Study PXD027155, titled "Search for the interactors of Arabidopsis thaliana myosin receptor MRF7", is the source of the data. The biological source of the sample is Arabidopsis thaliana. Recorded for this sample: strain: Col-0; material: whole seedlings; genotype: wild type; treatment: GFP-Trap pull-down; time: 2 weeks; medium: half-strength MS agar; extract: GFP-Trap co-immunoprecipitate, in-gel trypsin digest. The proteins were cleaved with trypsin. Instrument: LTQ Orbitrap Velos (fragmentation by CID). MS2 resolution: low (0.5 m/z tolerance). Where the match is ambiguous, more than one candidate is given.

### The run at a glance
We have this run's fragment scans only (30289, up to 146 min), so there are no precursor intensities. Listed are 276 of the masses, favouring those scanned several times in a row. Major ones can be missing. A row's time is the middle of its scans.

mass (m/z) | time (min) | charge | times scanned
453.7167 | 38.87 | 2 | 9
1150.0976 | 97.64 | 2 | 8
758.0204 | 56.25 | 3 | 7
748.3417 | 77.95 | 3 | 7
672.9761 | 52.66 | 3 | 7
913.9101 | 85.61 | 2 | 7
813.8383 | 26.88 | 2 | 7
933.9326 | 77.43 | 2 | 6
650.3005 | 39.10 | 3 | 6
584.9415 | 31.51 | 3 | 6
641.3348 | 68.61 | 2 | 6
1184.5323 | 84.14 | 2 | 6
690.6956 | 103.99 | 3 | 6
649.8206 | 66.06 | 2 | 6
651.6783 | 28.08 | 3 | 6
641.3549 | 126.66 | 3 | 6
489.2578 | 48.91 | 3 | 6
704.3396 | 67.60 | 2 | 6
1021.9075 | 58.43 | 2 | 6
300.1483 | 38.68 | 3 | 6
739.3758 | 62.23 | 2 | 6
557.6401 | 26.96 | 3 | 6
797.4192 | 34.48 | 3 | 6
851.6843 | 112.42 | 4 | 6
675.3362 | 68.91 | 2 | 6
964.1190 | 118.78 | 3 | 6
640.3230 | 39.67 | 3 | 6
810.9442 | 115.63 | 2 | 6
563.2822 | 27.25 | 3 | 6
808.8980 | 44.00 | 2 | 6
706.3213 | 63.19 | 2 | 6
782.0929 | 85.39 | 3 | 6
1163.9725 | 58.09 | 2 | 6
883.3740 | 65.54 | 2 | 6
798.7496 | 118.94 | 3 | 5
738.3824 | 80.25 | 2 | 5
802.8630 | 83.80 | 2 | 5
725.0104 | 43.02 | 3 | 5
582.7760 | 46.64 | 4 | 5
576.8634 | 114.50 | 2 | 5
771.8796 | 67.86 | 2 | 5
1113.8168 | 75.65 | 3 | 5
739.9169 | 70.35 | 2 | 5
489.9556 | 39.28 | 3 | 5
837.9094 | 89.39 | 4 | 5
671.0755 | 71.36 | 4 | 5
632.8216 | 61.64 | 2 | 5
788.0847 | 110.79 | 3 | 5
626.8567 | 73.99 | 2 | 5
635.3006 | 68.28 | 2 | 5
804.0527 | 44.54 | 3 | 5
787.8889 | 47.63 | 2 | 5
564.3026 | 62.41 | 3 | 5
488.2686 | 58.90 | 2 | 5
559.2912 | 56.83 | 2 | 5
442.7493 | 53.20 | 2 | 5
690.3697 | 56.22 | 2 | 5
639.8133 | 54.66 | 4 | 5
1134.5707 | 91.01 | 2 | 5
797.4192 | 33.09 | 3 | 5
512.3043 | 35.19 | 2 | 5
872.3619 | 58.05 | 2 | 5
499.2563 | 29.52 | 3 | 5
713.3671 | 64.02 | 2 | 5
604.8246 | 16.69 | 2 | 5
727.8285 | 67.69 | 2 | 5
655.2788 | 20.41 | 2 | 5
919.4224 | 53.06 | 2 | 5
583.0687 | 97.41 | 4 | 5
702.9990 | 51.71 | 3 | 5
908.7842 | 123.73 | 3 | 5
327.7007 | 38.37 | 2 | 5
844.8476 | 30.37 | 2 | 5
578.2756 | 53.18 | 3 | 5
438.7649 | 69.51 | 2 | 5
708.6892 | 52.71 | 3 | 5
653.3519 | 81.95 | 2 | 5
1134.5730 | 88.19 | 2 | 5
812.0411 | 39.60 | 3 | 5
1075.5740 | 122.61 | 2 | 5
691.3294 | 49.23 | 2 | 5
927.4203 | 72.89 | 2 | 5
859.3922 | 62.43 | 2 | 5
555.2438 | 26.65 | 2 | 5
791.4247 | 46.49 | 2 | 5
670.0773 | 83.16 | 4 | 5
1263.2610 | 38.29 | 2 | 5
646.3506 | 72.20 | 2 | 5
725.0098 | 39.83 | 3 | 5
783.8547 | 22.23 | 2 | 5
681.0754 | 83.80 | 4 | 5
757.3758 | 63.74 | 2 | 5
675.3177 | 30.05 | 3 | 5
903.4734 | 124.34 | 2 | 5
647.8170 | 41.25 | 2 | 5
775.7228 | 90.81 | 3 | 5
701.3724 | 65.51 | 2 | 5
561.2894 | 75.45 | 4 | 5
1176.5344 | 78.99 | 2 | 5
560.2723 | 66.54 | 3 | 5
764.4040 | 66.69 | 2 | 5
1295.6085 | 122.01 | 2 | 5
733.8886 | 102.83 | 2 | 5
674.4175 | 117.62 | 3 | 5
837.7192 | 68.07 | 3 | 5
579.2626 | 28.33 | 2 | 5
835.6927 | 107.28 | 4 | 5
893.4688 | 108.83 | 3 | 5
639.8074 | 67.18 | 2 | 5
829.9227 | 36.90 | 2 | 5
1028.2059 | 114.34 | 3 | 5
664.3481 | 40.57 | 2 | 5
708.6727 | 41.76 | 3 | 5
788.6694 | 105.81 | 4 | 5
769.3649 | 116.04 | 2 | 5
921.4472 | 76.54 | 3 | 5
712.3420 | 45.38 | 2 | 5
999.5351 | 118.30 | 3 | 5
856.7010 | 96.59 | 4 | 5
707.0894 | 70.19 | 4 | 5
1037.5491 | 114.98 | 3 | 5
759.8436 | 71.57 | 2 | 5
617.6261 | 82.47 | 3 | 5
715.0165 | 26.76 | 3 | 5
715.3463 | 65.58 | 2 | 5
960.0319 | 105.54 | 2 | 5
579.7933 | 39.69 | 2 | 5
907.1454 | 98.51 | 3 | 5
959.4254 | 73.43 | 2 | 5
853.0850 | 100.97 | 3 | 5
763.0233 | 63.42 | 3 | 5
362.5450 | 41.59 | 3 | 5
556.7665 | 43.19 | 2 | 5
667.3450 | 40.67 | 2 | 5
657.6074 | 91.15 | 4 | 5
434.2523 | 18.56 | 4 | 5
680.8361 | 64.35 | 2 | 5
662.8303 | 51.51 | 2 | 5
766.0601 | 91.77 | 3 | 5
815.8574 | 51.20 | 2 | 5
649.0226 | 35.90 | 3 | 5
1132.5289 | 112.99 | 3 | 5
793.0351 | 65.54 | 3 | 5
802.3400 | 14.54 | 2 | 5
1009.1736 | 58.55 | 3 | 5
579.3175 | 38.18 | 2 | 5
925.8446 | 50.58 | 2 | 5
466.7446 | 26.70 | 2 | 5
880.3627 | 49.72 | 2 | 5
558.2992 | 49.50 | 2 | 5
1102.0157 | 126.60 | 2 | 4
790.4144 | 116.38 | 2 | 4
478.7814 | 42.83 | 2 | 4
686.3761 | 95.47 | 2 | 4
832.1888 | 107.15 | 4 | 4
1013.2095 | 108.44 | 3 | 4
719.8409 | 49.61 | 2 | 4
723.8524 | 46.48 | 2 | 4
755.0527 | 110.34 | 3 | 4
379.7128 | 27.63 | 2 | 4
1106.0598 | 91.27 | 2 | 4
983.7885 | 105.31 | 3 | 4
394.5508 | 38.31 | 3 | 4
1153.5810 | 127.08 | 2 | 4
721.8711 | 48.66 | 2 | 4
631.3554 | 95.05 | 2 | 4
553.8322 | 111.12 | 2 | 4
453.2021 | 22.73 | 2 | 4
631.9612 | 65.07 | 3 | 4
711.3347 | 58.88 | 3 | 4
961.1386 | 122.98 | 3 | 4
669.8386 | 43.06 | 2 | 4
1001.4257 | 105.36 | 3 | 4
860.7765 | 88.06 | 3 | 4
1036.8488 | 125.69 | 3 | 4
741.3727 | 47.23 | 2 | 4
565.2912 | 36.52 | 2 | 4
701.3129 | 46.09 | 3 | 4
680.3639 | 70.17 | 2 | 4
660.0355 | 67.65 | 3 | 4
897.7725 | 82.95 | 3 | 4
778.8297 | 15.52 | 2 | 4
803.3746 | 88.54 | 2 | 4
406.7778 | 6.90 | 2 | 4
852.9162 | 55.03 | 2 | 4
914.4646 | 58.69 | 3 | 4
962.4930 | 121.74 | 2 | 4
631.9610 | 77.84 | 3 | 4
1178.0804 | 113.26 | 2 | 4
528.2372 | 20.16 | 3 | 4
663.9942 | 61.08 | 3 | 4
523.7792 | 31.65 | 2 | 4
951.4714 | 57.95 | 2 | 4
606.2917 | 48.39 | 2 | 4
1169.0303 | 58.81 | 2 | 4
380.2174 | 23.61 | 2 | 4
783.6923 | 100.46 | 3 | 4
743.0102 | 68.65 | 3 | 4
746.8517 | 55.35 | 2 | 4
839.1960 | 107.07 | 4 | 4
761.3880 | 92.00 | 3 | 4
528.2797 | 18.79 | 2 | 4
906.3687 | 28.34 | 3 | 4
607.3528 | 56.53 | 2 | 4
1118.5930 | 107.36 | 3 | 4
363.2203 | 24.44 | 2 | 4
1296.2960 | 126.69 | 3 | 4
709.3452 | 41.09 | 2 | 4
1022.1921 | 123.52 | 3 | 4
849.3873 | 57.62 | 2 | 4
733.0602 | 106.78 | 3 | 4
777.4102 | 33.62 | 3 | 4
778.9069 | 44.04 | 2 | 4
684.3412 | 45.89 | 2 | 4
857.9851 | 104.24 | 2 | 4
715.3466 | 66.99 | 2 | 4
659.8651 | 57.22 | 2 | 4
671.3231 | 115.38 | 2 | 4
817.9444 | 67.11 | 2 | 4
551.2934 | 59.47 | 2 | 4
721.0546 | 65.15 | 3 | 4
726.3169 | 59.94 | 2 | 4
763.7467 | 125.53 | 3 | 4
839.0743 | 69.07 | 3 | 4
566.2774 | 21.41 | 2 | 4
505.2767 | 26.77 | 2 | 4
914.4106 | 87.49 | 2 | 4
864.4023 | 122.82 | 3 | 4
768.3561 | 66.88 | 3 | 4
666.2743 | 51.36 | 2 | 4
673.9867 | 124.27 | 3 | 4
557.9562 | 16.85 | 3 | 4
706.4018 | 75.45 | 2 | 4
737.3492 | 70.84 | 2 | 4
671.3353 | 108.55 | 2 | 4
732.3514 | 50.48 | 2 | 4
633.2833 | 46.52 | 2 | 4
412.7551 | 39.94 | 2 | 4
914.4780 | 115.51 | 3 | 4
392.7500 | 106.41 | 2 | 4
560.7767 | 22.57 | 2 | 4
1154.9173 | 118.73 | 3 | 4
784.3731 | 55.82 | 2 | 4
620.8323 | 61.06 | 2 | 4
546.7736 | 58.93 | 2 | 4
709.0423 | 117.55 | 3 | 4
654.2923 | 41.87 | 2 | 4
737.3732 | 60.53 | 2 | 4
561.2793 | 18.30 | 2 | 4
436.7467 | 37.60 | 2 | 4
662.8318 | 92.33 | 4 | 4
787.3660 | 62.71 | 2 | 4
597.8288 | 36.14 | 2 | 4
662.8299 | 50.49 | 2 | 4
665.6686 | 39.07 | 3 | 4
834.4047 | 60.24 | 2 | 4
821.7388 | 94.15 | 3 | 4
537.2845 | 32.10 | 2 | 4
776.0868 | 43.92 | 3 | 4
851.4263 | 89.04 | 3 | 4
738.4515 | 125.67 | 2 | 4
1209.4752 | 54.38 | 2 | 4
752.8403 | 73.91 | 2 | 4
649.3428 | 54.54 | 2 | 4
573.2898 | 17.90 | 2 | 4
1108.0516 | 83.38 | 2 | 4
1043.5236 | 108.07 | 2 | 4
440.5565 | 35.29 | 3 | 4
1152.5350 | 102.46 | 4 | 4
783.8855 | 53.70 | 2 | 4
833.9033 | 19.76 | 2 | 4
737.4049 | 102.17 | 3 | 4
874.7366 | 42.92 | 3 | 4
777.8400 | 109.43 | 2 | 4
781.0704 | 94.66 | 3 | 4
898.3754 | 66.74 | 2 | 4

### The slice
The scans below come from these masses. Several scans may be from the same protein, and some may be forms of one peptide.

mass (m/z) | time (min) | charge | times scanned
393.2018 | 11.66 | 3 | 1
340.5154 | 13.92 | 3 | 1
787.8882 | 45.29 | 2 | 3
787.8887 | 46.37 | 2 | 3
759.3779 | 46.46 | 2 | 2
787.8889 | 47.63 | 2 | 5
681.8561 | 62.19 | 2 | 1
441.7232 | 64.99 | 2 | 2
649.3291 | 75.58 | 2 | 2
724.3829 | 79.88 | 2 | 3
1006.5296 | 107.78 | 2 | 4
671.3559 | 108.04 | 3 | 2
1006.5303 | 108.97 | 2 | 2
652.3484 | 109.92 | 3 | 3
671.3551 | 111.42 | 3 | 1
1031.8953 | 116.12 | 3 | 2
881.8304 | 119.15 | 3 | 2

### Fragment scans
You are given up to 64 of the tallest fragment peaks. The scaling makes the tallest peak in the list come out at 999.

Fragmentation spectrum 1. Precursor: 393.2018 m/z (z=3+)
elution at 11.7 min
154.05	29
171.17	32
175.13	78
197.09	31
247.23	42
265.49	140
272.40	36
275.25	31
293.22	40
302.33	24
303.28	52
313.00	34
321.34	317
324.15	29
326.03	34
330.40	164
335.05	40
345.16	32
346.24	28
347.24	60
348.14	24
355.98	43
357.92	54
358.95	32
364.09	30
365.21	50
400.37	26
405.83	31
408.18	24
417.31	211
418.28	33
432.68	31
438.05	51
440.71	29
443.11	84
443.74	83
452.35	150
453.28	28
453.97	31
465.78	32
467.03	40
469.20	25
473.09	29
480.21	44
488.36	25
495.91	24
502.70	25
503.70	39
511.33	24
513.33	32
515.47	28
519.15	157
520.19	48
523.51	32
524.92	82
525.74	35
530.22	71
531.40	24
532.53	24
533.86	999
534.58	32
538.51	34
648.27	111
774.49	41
Annotation:
175.13: y1
519.15: y4
648.27: y5
530.22: b5
265.49: b5^2
330.40: b6^2
321.34: b6-H2O^2
520.19: y4 isotope
531.40: b5 isotope
Putative IDs:
1. KSSVQESEQR: very likely, 90%
Source protein: Protein EDS1 (EDS1, Q9SU72)

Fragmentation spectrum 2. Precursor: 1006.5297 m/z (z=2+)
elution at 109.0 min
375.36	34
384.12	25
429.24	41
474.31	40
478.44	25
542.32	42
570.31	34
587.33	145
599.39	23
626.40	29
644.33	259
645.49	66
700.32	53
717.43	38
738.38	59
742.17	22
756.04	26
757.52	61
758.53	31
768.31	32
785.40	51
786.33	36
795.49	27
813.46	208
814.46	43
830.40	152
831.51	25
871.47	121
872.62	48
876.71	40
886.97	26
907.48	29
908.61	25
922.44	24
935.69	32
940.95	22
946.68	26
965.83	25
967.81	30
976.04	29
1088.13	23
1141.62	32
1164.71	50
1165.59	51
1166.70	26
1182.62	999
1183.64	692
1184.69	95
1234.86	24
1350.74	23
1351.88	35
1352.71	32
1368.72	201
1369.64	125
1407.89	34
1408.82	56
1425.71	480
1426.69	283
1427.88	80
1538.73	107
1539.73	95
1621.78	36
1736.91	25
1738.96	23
Annotation:
757.52: y7
871.47: y8
1182.62: y11
1425.71: y13
1538.73: y14
474.31: b4
830.40: b7
1141.62: b10
1621.78: b15
1736.91: b16
1164.71: y11-H2O
1165.59: y11-NH3
813.46: b7-NH3
587.33: y5 or b5
644.33: y6 or b6
1368.72: y12 or b12
758.53: y7 isotope
814.46: b7-NH3 isotope
831.51: b7 isotope
872.62: y8 isotope
1166.70: y11-NH3 isotope
1183.64: y11 isotope
1426.69: y13 isotope
1539.73: y14 isotope
Putative IDs:
1. IFNVLGE[Carbamidomethyl]PVDNLGPVDTR: long shot, 35%
Source protein: ATP synthase subunit beta, chloroplastic (atpB, P19366), if the peptide is right

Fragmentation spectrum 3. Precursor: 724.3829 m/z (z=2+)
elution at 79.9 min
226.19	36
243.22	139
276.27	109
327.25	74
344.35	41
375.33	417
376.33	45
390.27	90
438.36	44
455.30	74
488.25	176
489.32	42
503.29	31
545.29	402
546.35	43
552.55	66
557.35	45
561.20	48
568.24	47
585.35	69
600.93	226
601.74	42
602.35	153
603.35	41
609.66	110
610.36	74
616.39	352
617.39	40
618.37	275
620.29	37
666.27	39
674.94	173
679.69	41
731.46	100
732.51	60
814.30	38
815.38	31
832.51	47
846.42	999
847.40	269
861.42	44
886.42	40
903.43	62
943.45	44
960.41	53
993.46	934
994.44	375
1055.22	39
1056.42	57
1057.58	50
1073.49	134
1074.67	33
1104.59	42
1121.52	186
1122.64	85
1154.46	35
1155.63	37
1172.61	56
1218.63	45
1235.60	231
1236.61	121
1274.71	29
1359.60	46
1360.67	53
Annotation:
276.27: y2
375.33: y3
488.25: y4
545.29: y5
616.39: y6
1104.59: y10
609.66: y11^2
832.51: b7
903.43: b8
960.41: b9
1073.49: b10
1172.61: b11
814.30: b7-H2O
886.42: b8-NH3
943.45: b9-NH3
1056.42: b10-NH3
1154.46: b11-H2O
1155.63: b11-NH3
376.33: y3 isotope
489.32: y4 isotope
546.35: y5 isotope
617.39: y6 isotope
1074.67: b10 isotope
Putative IDs:
1. DDLFNINAGIVRT: near certain, 99%
Source protein: Malate dehydrogenase 1, peroxisomal (PMDH1, O82399)

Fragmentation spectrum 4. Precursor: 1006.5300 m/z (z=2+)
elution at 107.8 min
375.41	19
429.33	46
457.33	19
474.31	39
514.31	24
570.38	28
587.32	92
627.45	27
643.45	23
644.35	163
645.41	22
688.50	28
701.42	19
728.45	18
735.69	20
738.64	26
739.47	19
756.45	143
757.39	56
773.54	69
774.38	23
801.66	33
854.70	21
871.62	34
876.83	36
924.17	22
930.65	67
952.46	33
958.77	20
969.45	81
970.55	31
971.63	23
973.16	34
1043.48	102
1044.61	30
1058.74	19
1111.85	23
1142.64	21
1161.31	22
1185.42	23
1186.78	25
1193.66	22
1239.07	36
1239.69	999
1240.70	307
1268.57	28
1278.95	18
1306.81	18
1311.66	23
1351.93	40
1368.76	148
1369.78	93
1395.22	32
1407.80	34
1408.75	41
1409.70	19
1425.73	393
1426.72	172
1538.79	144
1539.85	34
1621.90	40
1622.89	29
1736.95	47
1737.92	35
Annotation:
871.62: y8
1043.48: y9
1142.64: y10
1239.69: y11
1425.73: y13
1538.79: y14
474.31: b4
773.54: b7
969.45: b9
1621.90: b15
1736.95: b16
457.33: b4-NH3
627.45: b6-NH3
756.45: b7-NH3
952.46: b9-NH3
587.32: y5 or b5
644.35: y6 or b6
1368.76: b12 or y12
774.38: b7 isotope
970.55: b9 isotope
1044.61: y9 isotope
1240.70: y11 isotope
1426.72: y13 isotope
1539.85: y14 isotope
1622.89: b15 isotope
1737.92: b16 isotope
Putative IDs:
1. IFNVLGEPVD[Carbamidomethyl]NLGPVDTR: likely, 70%
Source protein: ATP synthase subunit beta, chloroplastic (atpB, P19366), if the peptide is right

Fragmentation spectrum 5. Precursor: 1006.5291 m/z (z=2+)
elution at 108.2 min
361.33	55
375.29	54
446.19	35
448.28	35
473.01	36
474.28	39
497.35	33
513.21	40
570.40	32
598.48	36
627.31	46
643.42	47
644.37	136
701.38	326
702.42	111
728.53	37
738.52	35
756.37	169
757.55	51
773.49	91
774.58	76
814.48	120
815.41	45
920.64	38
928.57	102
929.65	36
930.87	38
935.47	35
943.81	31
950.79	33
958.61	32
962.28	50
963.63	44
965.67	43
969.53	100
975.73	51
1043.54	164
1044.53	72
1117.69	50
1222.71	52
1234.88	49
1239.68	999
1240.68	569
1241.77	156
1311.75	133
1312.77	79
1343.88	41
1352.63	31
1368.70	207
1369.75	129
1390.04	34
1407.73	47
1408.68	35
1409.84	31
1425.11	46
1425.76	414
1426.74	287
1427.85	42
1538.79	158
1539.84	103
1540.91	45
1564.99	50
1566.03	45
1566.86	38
Annotation:
448.28: y3
701.38: y6
814.48: y7
928.57: y8
1043.54: y9
1239.68: y11
1425.76: y13
1538.79: y14
375.29: b3
474.28: b4
773.49: b7
969.53: b9
1311.75: b12
1564.99: b15
1222.71: y11-NH3
1407.73: y13-H2O
570.40: b5-NH3
756.37: b7-NH3
644.37: y5 or b6
1368.70: y12 or b13
702.42: y6 isotope
757.55: b7-NH3 isotope
815.41: y7 isotope
929.65: y8 isotope
1044.53: y9 isotope
1240.68: y11 isotope
1312.77: b12 isotope
1426.74: y13 isotope
1539.84: y14 isotope
1566.03: b15 isotope
Putative IDs:
1. IFNVLGEPVDNLGPVD[Carbamidomethyl]TR: likely, 70%
Source protein: ATP synthase subunit beta, chloroplastic (atpB, P19366), if the peptide is right

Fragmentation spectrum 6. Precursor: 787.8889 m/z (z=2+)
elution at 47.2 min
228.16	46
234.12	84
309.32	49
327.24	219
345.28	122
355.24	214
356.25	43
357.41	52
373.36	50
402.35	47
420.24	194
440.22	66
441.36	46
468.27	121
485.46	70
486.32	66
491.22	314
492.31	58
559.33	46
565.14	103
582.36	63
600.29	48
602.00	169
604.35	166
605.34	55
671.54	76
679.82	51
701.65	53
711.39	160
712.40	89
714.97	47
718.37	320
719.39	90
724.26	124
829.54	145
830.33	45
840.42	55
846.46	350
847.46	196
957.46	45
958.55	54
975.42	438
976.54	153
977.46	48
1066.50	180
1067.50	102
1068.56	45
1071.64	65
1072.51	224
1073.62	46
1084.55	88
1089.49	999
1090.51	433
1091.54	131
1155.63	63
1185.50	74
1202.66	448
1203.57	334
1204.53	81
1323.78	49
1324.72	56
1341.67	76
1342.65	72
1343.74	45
Annotation:
234.12: y2
420.24: y3
491.22: y4
604.35: y5
718.37: y6
846.46: y7
975.42: y8
1089.49: y9
1202.66: y10
602.00: y10^2
679.82: y12^2
600.29: b6
1084.55: b10
1155.63: b11
957.46: y8-H2O
958.55: y8-NH3
1071.64: y9-H2O
1072.51: y9-NH3
1185.50: y10-NH3
355.24: b4-H2O
468.27: b5-H2O
582.36: b6-H2O
711.39: b7-H2O
840.42: b8-NH3
1066.50: b10-H2O
1324.72: b12-NH3
345.28: a4
356.25: b4-H2O isotope
492.31: y4 isotope
605.34: y5 isotope
712.40: b7-H2O isotope
719.39: y6 isotope
847.46: y7 isotope
976.54: y8 isotope
1073.62: y9-NH3 isotope
1090.51: y9 isotope
1203.57: y10 isotope
Putative IDs:
1. ESGVINEQNLAE[Carbamidomethyl]SK: toss-up, 45%
2. ESGVINEQNIAE[Carbamidomethyl]SK: toss-up, 45%
Mass alone cannot separate the I and L versions.
Source protein: ATP synthase subunit beta, chloroplastic (atpB, P19366)

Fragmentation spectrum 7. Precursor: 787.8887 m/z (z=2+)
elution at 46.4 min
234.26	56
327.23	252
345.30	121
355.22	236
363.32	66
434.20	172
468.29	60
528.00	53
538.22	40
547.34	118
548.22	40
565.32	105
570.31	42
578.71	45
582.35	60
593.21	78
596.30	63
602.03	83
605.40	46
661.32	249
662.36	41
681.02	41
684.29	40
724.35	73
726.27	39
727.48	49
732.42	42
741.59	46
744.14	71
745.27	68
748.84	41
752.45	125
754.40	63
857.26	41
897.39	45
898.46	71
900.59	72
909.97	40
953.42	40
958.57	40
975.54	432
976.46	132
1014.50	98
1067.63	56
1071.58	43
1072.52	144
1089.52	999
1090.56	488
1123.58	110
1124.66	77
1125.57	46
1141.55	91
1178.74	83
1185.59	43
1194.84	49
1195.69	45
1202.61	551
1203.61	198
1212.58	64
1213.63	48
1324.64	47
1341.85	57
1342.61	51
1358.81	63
Annotation:
234.26: y2
363.32: y3
434.20: y4
547.34: y5
661.32: y6
975.54: y8
1089.52: y9
1202.61: y10
602.03: y10^2
1358.81: y12
1141.55: b10
1212.58: b11
1071.58: y9-H2O
1072.52: y9-NH3
1185.59: y10-NH3
355.22: b4-H2O
468.29: b5-H2O
582.35: b6-H2O
897.39: b8-NH3
1123.58: b10-H2O
1324.64: b12-NH3
345.30: a4 or y3-H2O
548.22: y5 isotope
662.36: y6 isotope
976.46: y8 isotope
1090.56: y9 isotope
1203.61: y10 isotope
1213.63: b11 isotope
Putative IDs:
1. ESGVINE[Carbamidomethyl]QNLAESK: long shot, 35%
2. ESGVINE[Carbamidomethyl]QNIAESK: long shot, 35%
Mass alone cannot separate the I and L versions.
Source protein: ATP synthase subunit beta, chloroplastic (atpB, P19366), if the peptide is right

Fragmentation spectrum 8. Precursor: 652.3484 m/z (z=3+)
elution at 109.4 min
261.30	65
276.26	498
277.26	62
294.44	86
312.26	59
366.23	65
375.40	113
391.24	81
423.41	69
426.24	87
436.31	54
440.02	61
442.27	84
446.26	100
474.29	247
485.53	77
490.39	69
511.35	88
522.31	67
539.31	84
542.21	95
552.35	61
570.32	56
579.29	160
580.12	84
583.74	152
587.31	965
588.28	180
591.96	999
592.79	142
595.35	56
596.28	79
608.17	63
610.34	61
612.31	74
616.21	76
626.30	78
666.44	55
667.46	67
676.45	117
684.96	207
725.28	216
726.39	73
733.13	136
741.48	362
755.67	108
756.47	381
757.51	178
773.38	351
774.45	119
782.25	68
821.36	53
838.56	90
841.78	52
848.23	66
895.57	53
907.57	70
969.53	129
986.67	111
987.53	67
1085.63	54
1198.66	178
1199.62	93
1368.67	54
Annotation:
276.26: y2
391.24: y3
490.39: y4
986.67: y9
1085.63: y10
591.96: y11^2
741.48: y14^2
848.23: y16^2
261.30: b2
375.40: b3
474.29: b4
773.38: b7
969.53: b9
1198.66: b11
756.47: b7-NH3
446.26: a4
294.44: y5^2 or b5^2
587.31: y5 or b5
684.96: y13^2 or b13^2
774.45: b7 isotope
987.53: y9 isotope
1199.62: b11 isotope
Putative IDs:
1. IFNVLGEPVDNLGPVDTR: near certain, 99%
Source protein: ATP synthase subunit beta, chloroplastic (atpB, P19366)

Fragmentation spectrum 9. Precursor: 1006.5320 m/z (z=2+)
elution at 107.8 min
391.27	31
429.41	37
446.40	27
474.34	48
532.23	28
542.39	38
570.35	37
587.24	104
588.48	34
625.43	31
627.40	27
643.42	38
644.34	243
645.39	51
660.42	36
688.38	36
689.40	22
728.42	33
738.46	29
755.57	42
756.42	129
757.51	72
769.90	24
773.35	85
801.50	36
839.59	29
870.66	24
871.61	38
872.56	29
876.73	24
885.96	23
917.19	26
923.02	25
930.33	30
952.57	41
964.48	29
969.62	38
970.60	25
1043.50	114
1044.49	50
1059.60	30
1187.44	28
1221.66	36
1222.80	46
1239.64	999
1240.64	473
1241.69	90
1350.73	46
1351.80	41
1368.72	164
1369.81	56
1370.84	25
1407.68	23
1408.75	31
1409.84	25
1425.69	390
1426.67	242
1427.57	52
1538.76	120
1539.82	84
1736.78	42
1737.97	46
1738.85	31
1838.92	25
Compared with scan 8, this peptide measures about 57.03 Da heavier. Recurring here: that scan's b4, b7, b9 and y3. Moved by the same mass, divided by the ion's charge: scan 8's y9 to 1043.50, y14^2 to 769.90.
Annotation:
391.27: y3
587.24: y5
1043.50: y9
1239.64: y11
1425.69: y13
1538.76: y14
769.90: y14^2
474.34: b4
773.35: b7
969.62: b9
1736.78: b16
1221.66: y11-H2O
627.40: b6-NH3
756.42: b7-NH3
952.57: b9-NH3
446.40: a4
644.34: y6 or b6
1368.72: b12 or y12
970.60: b9 isotope
1044.49: y9 isotope
1240.64: y11 isotope
1426.67: y13 isotope
1539.82: y14 isotope
1737.97: b16 isotope
Putative IDs:
1. IFNVLGEPVD[Carbamidomethyl]NLGPVDTR: very likely, 90%
Source protein: ATP synthase subunit beta, chloroplastic (atpB, P19366)

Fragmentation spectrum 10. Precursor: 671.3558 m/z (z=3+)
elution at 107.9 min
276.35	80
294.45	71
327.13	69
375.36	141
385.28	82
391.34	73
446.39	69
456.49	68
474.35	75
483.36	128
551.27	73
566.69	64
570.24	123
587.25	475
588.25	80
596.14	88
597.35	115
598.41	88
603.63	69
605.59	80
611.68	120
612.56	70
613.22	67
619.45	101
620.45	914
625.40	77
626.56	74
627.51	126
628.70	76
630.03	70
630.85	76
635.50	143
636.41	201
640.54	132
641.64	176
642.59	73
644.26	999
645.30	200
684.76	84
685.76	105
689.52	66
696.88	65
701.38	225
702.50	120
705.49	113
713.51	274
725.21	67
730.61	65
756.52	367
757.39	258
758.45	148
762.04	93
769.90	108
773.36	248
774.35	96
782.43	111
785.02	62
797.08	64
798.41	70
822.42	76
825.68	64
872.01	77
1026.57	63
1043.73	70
The same neutral mass as scan 9, in a different charge state and at about the same time. Shared peaks include that scan's b4, b7 and y14^2.
Annotation:
644.26: y6
757.39: y7
620.45: y11^2
769.90: y14^2
474.35: b4
773.36: b7
762.04: b14^2
619.45: b11-H2O^2
570.24: b5-NH3 or y5-NH3
587.25: y5 or b5
684.76: y12^2 or b12^2
713.51: b13^2 or y13^2
645.30: y6 isotope
758.45: y7 isotope
774.35: b7 isotope
Putative IDs:
1. IFNVLGEPVD[Carbamidomethyl]NLGPVDTR: likely, 70%
Source protein: ATP synthase subunit beta, chloroplastic (atpB, P19366), if the peptide is right

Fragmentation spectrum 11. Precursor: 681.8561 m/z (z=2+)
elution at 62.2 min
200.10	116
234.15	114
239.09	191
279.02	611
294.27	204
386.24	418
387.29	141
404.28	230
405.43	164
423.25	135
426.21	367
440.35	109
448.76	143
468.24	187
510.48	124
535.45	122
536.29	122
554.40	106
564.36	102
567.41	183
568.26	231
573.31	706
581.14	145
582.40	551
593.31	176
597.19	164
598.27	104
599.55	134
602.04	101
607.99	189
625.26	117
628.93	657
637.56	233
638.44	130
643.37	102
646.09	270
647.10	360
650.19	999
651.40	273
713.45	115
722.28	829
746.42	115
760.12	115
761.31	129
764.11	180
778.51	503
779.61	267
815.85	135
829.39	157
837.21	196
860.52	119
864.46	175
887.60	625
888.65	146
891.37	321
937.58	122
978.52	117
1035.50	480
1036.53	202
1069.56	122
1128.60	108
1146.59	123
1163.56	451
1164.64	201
Annotation:
294.27: y2
423.25: y3
593.31: y5
650.19: y6
778.51: y7
891.37: y8
978.52: y9
1035.50: y10
1163.56: y11
582.40: y11^2
200.10: b2
713.45: b7
1069.56: b11
761.31: y7-NH3
568.26: b6-NH3
779.61: y7 isotope
1036.53: y10 isotope
1164.64: y11 isotope
Putative IDs:
1. AQQGSLQGGLEFK: near certain, 99%
Source protein: Leucine-rich repeat receptor protein kinase HPCA1 (HPCA1, Q8GZ99)

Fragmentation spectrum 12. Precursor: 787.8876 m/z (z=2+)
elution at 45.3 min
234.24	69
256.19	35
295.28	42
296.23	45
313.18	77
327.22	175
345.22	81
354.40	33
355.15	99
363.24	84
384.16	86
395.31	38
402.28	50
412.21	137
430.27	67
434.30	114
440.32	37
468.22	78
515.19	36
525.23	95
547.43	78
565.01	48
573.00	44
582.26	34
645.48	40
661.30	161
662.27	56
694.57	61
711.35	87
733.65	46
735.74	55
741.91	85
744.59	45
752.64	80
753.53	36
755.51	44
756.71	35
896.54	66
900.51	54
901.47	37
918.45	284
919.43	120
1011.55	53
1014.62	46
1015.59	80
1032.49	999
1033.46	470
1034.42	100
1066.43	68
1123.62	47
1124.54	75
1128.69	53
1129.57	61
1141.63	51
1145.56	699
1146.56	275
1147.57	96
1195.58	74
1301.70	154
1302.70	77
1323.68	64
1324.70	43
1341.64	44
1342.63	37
Annotation:
234.24: y2
363.24: y3
434.30: y4
547.43: y5
661.30: y6
395.31: y7^2
918.45: y8
1032.49: y9
1145.56: y10
1301.70: y12
430.27: b4
1141.63: b10
1341.64: b12
345.22: y3-H2O
900.51: y8-H2O
256.19: b2-H2O
313.18: b3-H2O
412.21: b4-H2O
525.23: b5-H2O
896.54: b8-H2O
1011.55: b9-NH3
1123.62: b10-H2O
1124.54: b10-NH3
1195.58: b11-NH3
1323.68: b12-H2O
402.28: a4
662.27: y6 isotope
919.43: y8 isotope
1033.46: y9 isotope
1146.56: y10 isotope
1302.70: y12 isotope
1342.63: b12 isotope
Putative IDs:
1. E[Carbamidomethyl]SGVINEQNLAESK: likely, 75%
2. [Carbamidomethyl]-ESGVINEQNLAESK: long shot, 5%
3. [Carbamidomethyl]-ESGVINEQNIAESK: long shot, 5%
Source protein: ATP synthase subunit beta, chloroplastic (atpB, P19366)

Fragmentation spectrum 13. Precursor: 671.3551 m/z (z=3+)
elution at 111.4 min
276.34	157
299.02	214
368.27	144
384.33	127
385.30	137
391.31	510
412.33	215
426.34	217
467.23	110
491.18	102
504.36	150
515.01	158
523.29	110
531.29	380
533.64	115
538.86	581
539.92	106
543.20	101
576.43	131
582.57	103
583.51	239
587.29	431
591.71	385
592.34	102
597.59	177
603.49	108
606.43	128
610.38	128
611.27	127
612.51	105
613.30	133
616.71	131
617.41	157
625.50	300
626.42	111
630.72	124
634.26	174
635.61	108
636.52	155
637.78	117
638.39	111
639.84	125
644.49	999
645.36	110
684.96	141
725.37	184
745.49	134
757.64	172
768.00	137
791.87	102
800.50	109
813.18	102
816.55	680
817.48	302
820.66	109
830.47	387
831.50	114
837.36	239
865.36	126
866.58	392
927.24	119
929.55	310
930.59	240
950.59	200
Annotation:
276.34: y2
391.31: y3
587.29: y5
757.64: y7
591.71: y11^2
531.29: b4
830.47: b7
644.49: y6 or b5
684.96: y13^2 or b12^2
831.50: b7 isotope
Putative IDs:
1. [Carbamidomethyl]-IFNVLGEPVDNLGPVDTR: long shot, 35%
Source protein: ATP synthase subunit beta, chloroplastic (atpB, P19366), if the peptide is right

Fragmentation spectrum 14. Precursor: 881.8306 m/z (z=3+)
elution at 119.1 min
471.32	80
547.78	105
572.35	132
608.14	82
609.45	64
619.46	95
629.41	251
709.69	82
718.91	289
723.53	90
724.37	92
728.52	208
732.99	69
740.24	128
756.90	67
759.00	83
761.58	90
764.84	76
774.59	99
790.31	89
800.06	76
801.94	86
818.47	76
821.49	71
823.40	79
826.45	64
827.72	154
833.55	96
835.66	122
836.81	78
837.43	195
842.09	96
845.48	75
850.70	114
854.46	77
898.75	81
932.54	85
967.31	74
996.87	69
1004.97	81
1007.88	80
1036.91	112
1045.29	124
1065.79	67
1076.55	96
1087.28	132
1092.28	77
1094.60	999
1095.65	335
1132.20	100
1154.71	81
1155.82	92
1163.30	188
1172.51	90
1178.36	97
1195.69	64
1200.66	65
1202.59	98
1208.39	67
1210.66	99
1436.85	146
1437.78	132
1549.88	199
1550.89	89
Annotation:
471.32: y5
572.35: y6
629.41: y7
728.52: y8
898.75: y10
1094.60: y12
547.78: y12^2
619.46: b5
845.48: b7
932.54: b8
1436.85: b12
1549.88: b13
1036.91: b19^2
1087.28: b20^2
1172.51: b22^2
1163.30: b22-H2O^2
718.91: b12^2 or y15^2
1095.65: y12 isotope
1437.78: b12 isotope
1550.89: b13 isotope
Putative IDs:
1. ILTYKPESFELDIPVAVVGTGLGPK: near certain, 99%
Source protein: Chlorophyllase-1 (CLH1, O22527)

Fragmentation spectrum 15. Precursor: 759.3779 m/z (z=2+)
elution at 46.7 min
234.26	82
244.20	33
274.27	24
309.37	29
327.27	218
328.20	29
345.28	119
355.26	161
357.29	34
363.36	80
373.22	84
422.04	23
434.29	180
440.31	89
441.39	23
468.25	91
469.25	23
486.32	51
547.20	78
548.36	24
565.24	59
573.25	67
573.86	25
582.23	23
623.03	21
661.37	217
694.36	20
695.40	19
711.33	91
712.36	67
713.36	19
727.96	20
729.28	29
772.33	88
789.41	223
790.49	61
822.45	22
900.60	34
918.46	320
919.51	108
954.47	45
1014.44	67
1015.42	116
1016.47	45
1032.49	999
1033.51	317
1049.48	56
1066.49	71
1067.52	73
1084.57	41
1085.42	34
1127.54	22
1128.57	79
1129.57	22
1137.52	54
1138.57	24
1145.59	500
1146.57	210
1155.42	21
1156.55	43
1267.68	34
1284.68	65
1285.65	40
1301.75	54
Annotation:
234.26: y2
363.36: y3
434.29: y4
547.20: y5
661.37: y6
789.41: y7
918.46: y8
1032.49: y9
1145.59: y10
623.03: y11^2
1301.75: y12
373.22: b4
486.32: b5
729.28: b7
1084.57: b10
772.33: y7-NH3
1014.44: y9-H2O
1015.42: y9-NH3
1128.57: y10-NH3
355.26: b4-H2O
468.25: b5-H2O
582.23: b6-H2O
711.33: b7-H2O
954.47: b9-NH3
1066.49: b10-H2O
1067.52: b10-NH3
1137.52: b11-H2O
1267.68: b12-NH3
345.28: a4 or y3-H2O
548.36: y5 isotope
790.49: y7 isotope
919.51: y8 isotope
1016.47: y9-NH3 isotope
1033.51: y9 isotope
1085.42: b10 isotope
1129.57: y10-NH3 isotope
1146.57: y10 isotope
Putative IDs:
1. ESGVINEQNLAESK: toss-up, 50%
2. ESGVINEQNIAESK: toss-up, 50%
Mass alone cannot separate the I and L versions.
Source protein: ATP synthase subunit beta, chloroplastic (atpB, P19366)

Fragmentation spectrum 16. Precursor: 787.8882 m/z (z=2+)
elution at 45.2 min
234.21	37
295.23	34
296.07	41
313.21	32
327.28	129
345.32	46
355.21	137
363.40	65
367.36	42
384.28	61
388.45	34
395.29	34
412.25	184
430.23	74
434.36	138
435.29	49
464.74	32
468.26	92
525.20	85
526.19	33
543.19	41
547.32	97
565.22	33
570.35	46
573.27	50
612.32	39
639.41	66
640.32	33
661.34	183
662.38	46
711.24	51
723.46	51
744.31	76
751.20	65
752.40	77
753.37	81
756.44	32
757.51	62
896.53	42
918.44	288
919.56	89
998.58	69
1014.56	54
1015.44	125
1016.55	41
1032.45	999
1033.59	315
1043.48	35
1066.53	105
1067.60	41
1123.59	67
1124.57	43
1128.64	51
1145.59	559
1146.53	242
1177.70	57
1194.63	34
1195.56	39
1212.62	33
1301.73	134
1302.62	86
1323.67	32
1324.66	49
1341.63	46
Annotation:
234.21: y2
434.36: y4
547.32: y5
661.34: y6
395.29: y7^2
918.44: y8
1032.45: y9
1145.59: y10
573.27: y10^2
1301.73: y12
430.23: b4
543.19: b5
1212.62: b11
1341.63: b12
1014.56: y9-H2O
1015.44: y9-NH3
1128.64: y10-NH3
313.21: b3-H2O
412.25: b4-H2O
525.20: b5-H2O
639.41: b6-H2O
896.53: b8-H2O
1123.59: b10-H2O
1194.63: b11-H2O
1195.56: b11-NH3
1323.67: b12-H2O
1324.66: b12-NH3
435.29: y4 isotope
526.19: b5-H2O isotope
662.38: y6 isotope
919.56: y8 isotope
1016.55: y9-NH3 isotope
1033.59: y9 isotope
1146.53: y10 isotope
1302.62: y12 isotope
Putative IDs:
1. E[Carbamidomethyl]SGVINEQNLAESK: toss-up, 55%
Source protein: ATP synthase subunit beta, chloroplastic (atpB, P19366), if the peptide is right

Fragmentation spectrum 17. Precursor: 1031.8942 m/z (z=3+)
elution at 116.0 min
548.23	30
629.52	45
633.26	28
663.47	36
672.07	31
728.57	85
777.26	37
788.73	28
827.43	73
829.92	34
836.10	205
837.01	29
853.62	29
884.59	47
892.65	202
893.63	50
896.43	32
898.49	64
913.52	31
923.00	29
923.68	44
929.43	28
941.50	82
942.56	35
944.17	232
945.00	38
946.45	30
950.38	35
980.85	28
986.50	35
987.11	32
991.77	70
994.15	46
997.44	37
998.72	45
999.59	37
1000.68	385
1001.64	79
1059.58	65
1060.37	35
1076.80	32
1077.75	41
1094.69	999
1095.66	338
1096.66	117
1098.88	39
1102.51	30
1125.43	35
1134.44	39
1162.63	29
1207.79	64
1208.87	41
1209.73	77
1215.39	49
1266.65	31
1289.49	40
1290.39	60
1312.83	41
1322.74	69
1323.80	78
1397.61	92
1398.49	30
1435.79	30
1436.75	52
Relative to scan 14, the neutral mass is about 450.19 Da heavier. The peaks in common include scan 14's y7, y8, y10 and y12. Shifted by that mass, divided by the ion's charge: that scan's b22^2 to 1397.61 (b26^2 here).
Annotation:
629.52: y7
728.57: y8
827.43: y9
898.49: y10
1094.69: y12
1207.79: y13
1435.79: y15
941.50: b8
829.92: b14^2
944.17: b16^2
1000.68: b17^2
1397.61: b26^2
942.56: b8 isotope
1095.66: y12 isotope
1208.87: y13 isotope
Putative IDs:
1. TDPHILTYKPESFELDIPVAVVGTGLGPK: very likely, 90%
Source protein: Chlorophyllase-1 (CLH1, O22527)

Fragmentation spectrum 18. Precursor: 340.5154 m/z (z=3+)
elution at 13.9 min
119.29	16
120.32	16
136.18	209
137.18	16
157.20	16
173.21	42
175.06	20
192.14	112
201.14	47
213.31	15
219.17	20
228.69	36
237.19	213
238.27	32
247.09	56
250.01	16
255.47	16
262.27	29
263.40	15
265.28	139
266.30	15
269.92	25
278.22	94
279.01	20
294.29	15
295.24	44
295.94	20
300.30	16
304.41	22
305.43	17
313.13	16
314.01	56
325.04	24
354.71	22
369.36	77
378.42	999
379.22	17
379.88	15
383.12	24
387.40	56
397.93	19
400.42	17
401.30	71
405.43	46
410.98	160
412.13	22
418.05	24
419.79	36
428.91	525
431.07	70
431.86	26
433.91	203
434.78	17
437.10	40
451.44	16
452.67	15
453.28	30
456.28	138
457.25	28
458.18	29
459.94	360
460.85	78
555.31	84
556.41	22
Annotation:
262.27: y2
456.28: y4
228.69: y4^2
555.31: y5
278.22: y5^2
378.42: y7^2
428.91: y8^2
265.28: b2
237.19: a2
136.18: Imm-Y
457.25: y4 isotope
556.41: y5 isotope
Putative IDs:
1. YTSLVGHSR: near certain, 98%
Source protein: Chlorophyllase-1 (CLH1, O22527)

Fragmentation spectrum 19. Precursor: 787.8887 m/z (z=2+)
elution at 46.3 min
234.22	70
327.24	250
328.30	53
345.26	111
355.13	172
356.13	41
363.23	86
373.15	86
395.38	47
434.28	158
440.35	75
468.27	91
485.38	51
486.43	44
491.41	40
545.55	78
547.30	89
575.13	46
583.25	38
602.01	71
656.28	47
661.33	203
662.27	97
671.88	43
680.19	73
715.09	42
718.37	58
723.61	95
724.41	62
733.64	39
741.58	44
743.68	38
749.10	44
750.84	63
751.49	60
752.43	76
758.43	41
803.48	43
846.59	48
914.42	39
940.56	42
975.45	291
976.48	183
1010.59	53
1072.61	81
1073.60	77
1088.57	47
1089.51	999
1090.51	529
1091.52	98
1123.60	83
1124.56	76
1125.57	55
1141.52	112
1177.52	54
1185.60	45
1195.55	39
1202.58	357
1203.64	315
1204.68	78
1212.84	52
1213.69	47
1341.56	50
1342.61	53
Annotation:
234.22: y2
363.23: y3
434.28: y4
547.30: y5
661.33: y6
395.38: y7^2
975.45: y8
1089.51: y9
1202.58: y10
723.61: y13^2
373.15: b4
914.42: b8
1141.52: b10
1185.60: y10-NH3
355.13: b4-H2O
468.27: b5-H2O
583.25: b6-NH3
1123.60: b10-H2O
1195.55: b11-NH3
758.43: a7
345.26: a4 or y3-H2O
662.27: y6 isotope
976.48: y8 isotope
1090.51: y9 isotope
1203.64: y10 isotope
Putative IDs:
1. ESGVINE[Carbamidomethyl]QNLAESK: long shot, 35%
2. ESGVINE[Carbamidomethyl]QNIAESK: long shot, 35%
Mass alone cannot separate the I and L versions.
Source protein: ATP synthase subunit beta, chloroplastic (atpB, P19366), if the peptide is right

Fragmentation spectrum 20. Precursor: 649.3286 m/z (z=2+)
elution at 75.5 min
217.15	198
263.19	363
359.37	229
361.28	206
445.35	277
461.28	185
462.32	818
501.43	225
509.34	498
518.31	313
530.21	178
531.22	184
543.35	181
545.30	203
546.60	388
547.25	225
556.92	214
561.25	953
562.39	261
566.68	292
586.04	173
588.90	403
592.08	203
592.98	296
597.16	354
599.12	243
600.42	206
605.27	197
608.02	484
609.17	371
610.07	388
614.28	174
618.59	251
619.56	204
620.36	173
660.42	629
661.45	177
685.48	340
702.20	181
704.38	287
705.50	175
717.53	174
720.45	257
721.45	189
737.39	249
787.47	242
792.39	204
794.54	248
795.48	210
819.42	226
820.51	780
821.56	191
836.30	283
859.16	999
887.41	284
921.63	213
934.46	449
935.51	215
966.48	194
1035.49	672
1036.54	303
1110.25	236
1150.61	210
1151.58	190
Annotation:
361.28: y3
462.32: y4
561.25: y5
660.42: y6
820.51: y7
934.46: y8
1035.49: y9
518.31: y9^2
1150.61: y10
263.19: b2
737.39: b6
836.30: b7
543.35: y5-H2O
562.39: y5 isotope
661.45: y6 isotope
821.56: y7 isotope
935.51: y8 isotope
1036.54: y9 isotope
Putative IDs:
1. FDTNC[Carbamidomethyl]VVTTLK: near certain, 99%
Source protein: S-adenosyl-L-methionine-dependent methyltransferases superfamily protein (At1g55450, F4I0B5)

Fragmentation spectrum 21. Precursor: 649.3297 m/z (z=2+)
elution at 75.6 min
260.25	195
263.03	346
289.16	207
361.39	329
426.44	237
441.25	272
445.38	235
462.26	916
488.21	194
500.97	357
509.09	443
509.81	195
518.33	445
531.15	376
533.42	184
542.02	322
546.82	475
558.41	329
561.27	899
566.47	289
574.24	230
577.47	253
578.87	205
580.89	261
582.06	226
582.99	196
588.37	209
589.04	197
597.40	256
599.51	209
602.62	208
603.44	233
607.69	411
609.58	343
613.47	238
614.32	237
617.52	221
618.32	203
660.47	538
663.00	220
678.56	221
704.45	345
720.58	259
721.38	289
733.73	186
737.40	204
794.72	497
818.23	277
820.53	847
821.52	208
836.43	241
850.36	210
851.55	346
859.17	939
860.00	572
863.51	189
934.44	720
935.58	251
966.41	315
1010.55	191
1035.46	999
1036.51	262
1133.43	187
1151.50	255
Same precursor as scan 20 and at about the same time. Recurring here: scan 20's y3, y4, y5, y6, y7, y8, y9 and y9^2.
Annotation:
260.25: y2
361.39: y3
462.26: y4
561.27: y5
660.47: y6
820.53: y7
934.44: y8
1035.46: y9
518.33: y9^2
263.03: b2
737.40: b6
836.43: b7
1151.50: b10
818.23: b7-H2O
1133.43: b10-H2O or y10-NH3
821.52: y7 isotope
935.58: y8 isotope
1036.51: y9 isotope
Putative IDs:
1. FDTNC[Carbamidomethyl]VVTTLK: near certain, 99%
Source protein: S-adenosyl-L-methionine-dependent methyltransferases superfamily protein (At1g55450, F4I0B5)

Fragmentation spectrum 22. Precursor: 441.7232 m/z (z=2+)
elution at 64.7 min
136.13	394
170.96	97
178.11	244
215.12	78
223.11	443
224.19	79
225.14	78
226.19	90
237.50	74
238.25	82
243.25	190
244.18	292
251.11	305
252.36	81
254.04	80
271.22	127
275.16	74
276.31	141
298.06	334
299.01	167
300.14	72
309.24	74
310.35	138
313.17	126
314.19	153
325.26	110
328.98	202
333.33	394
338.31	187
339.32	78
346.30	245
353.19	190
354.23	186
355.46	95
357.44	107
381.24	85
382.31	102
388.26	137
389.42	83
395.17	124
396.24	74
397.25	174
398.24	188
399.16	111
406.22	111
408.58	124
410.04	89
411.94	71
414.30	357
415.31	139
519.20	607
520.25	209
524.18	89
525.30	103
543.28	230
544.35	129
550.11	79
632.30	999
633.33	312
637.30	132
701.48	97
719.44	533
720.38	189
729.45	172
Annotation:
276.31: y2
333.33: y3
519.20: y4
632.30: y5
719.44: y6
251.11: b2
550.11: b4
346.30: b3-H2O
223.11: a2
520.25: y4 isotope
633.33: y5 isotope
720.38: y6 isotope
Putative IDs:
1. YSLWGEK: near certain, 99%
Source protein: Chlorophyllase-1 (CLH1, O22527)

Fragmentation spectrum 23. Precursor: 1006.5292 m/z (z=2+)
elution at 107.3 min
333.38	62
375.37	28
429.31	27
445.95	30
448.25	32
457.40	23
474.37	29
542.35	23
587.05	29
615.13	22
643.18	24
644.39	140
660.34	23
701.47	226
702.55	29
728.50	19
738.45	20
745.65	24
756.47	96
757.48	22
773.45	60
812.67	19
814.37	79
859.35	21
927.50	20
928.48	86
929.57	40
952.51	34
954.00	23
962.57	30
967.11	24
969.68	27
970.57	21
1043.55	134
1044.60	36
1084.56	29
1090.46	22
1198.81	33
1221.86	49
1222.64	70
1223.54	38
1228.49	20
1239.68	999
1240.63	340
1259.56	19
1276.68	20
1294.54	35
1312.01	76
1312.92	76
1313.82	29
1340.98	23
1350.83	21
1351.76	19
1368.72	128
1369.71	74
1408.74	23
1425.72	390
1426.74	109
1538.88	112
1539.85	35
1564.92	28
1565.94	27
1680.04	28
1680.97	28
Annotation: -
Putative IDs: not identified

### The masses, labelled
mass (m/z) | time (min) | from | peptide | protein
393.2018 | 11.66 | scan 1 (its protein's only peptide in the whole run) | KSSVQESEQR | EDS1 (rests on one peptide)
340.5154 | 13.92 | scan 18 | YTSLVGHSR | CLH1
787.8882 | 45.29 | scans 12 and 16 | E[Carbamidomethyl]SGVINEQNLAESK (site uncertain) | atpB
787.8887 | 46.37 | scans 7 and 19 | ESGVINE[Carbamidomethyl]QNLAESK (only a guess) | atpB, if the peptide is right
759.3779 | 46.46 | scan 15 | ESGVINEQNLAESK (I or L uncertain) | atpB
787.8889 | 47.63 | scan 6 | ESGVINEQNLAE[Carbamidomethyl]SK (I or L uncertain) | atpB
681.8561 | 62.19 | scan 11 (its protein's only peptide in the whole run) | AQQGSLQGGLEFK | HPCA1 (rests on one peptide)
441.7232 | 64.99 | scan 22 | YSLWGEK | CLH1
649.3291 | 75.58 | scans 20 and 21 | FDTNC[Carbamidomethyl]VVTTLK | S-adenosyl-L-methionine-dependent methyltransferases superfamily protein (F4I0B5)
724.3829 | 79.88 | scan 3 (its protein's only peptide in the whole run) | DDLFNINAGIVRT | PMDH1 (rests on one peptide)
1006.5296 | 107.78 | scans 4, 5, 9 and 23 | IFNVLGEPVD[Carbamidomethyl]NLGPVDTR | atpB
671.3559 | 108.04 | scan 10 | IFNVLGEPVD[Carbamidomethyl]NLGPVDTR (uncertain) | atpB, if the peptide is right
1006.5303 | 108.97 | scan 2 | IFNVLGE[Carbamidomethyl]PVDNLGPVDTR (only a guess) | atpB, if the peptide is right
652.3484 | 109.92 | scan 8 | IFNVLGEPVDNLGPVDTR | atpB
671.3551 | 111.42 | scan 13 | [Carbamidomethyl]-IFNVLGEPVDNLGPVDTR (only a guess) | atpB, if the peptide is right
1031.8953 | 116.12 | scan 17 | TDPHILTYKPESFELDIPVAVVGTGLGPK | CLH1
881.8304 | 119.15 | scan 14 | ILTYKPESFELDIPVAVVGTGLGPK | CLH1

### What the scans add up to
- Scans 6, 8, 9, 12 and 15: 2 peptides of ATP synthase subunit beta, chloroplastic (atpB, P19366). These scans cover residues 110-127 and 218-231 of its 498 residues. Scans 2, 4, 5, 7, 10, 13, 16 and 19 may belong here too.
- Scans 14, 17, 18 and 22: 4 peptides of Chlorophyllase-1 (CLH1, O22527). These scans cover residues 131-139, 179-207 and 287-293 of its 324 residues.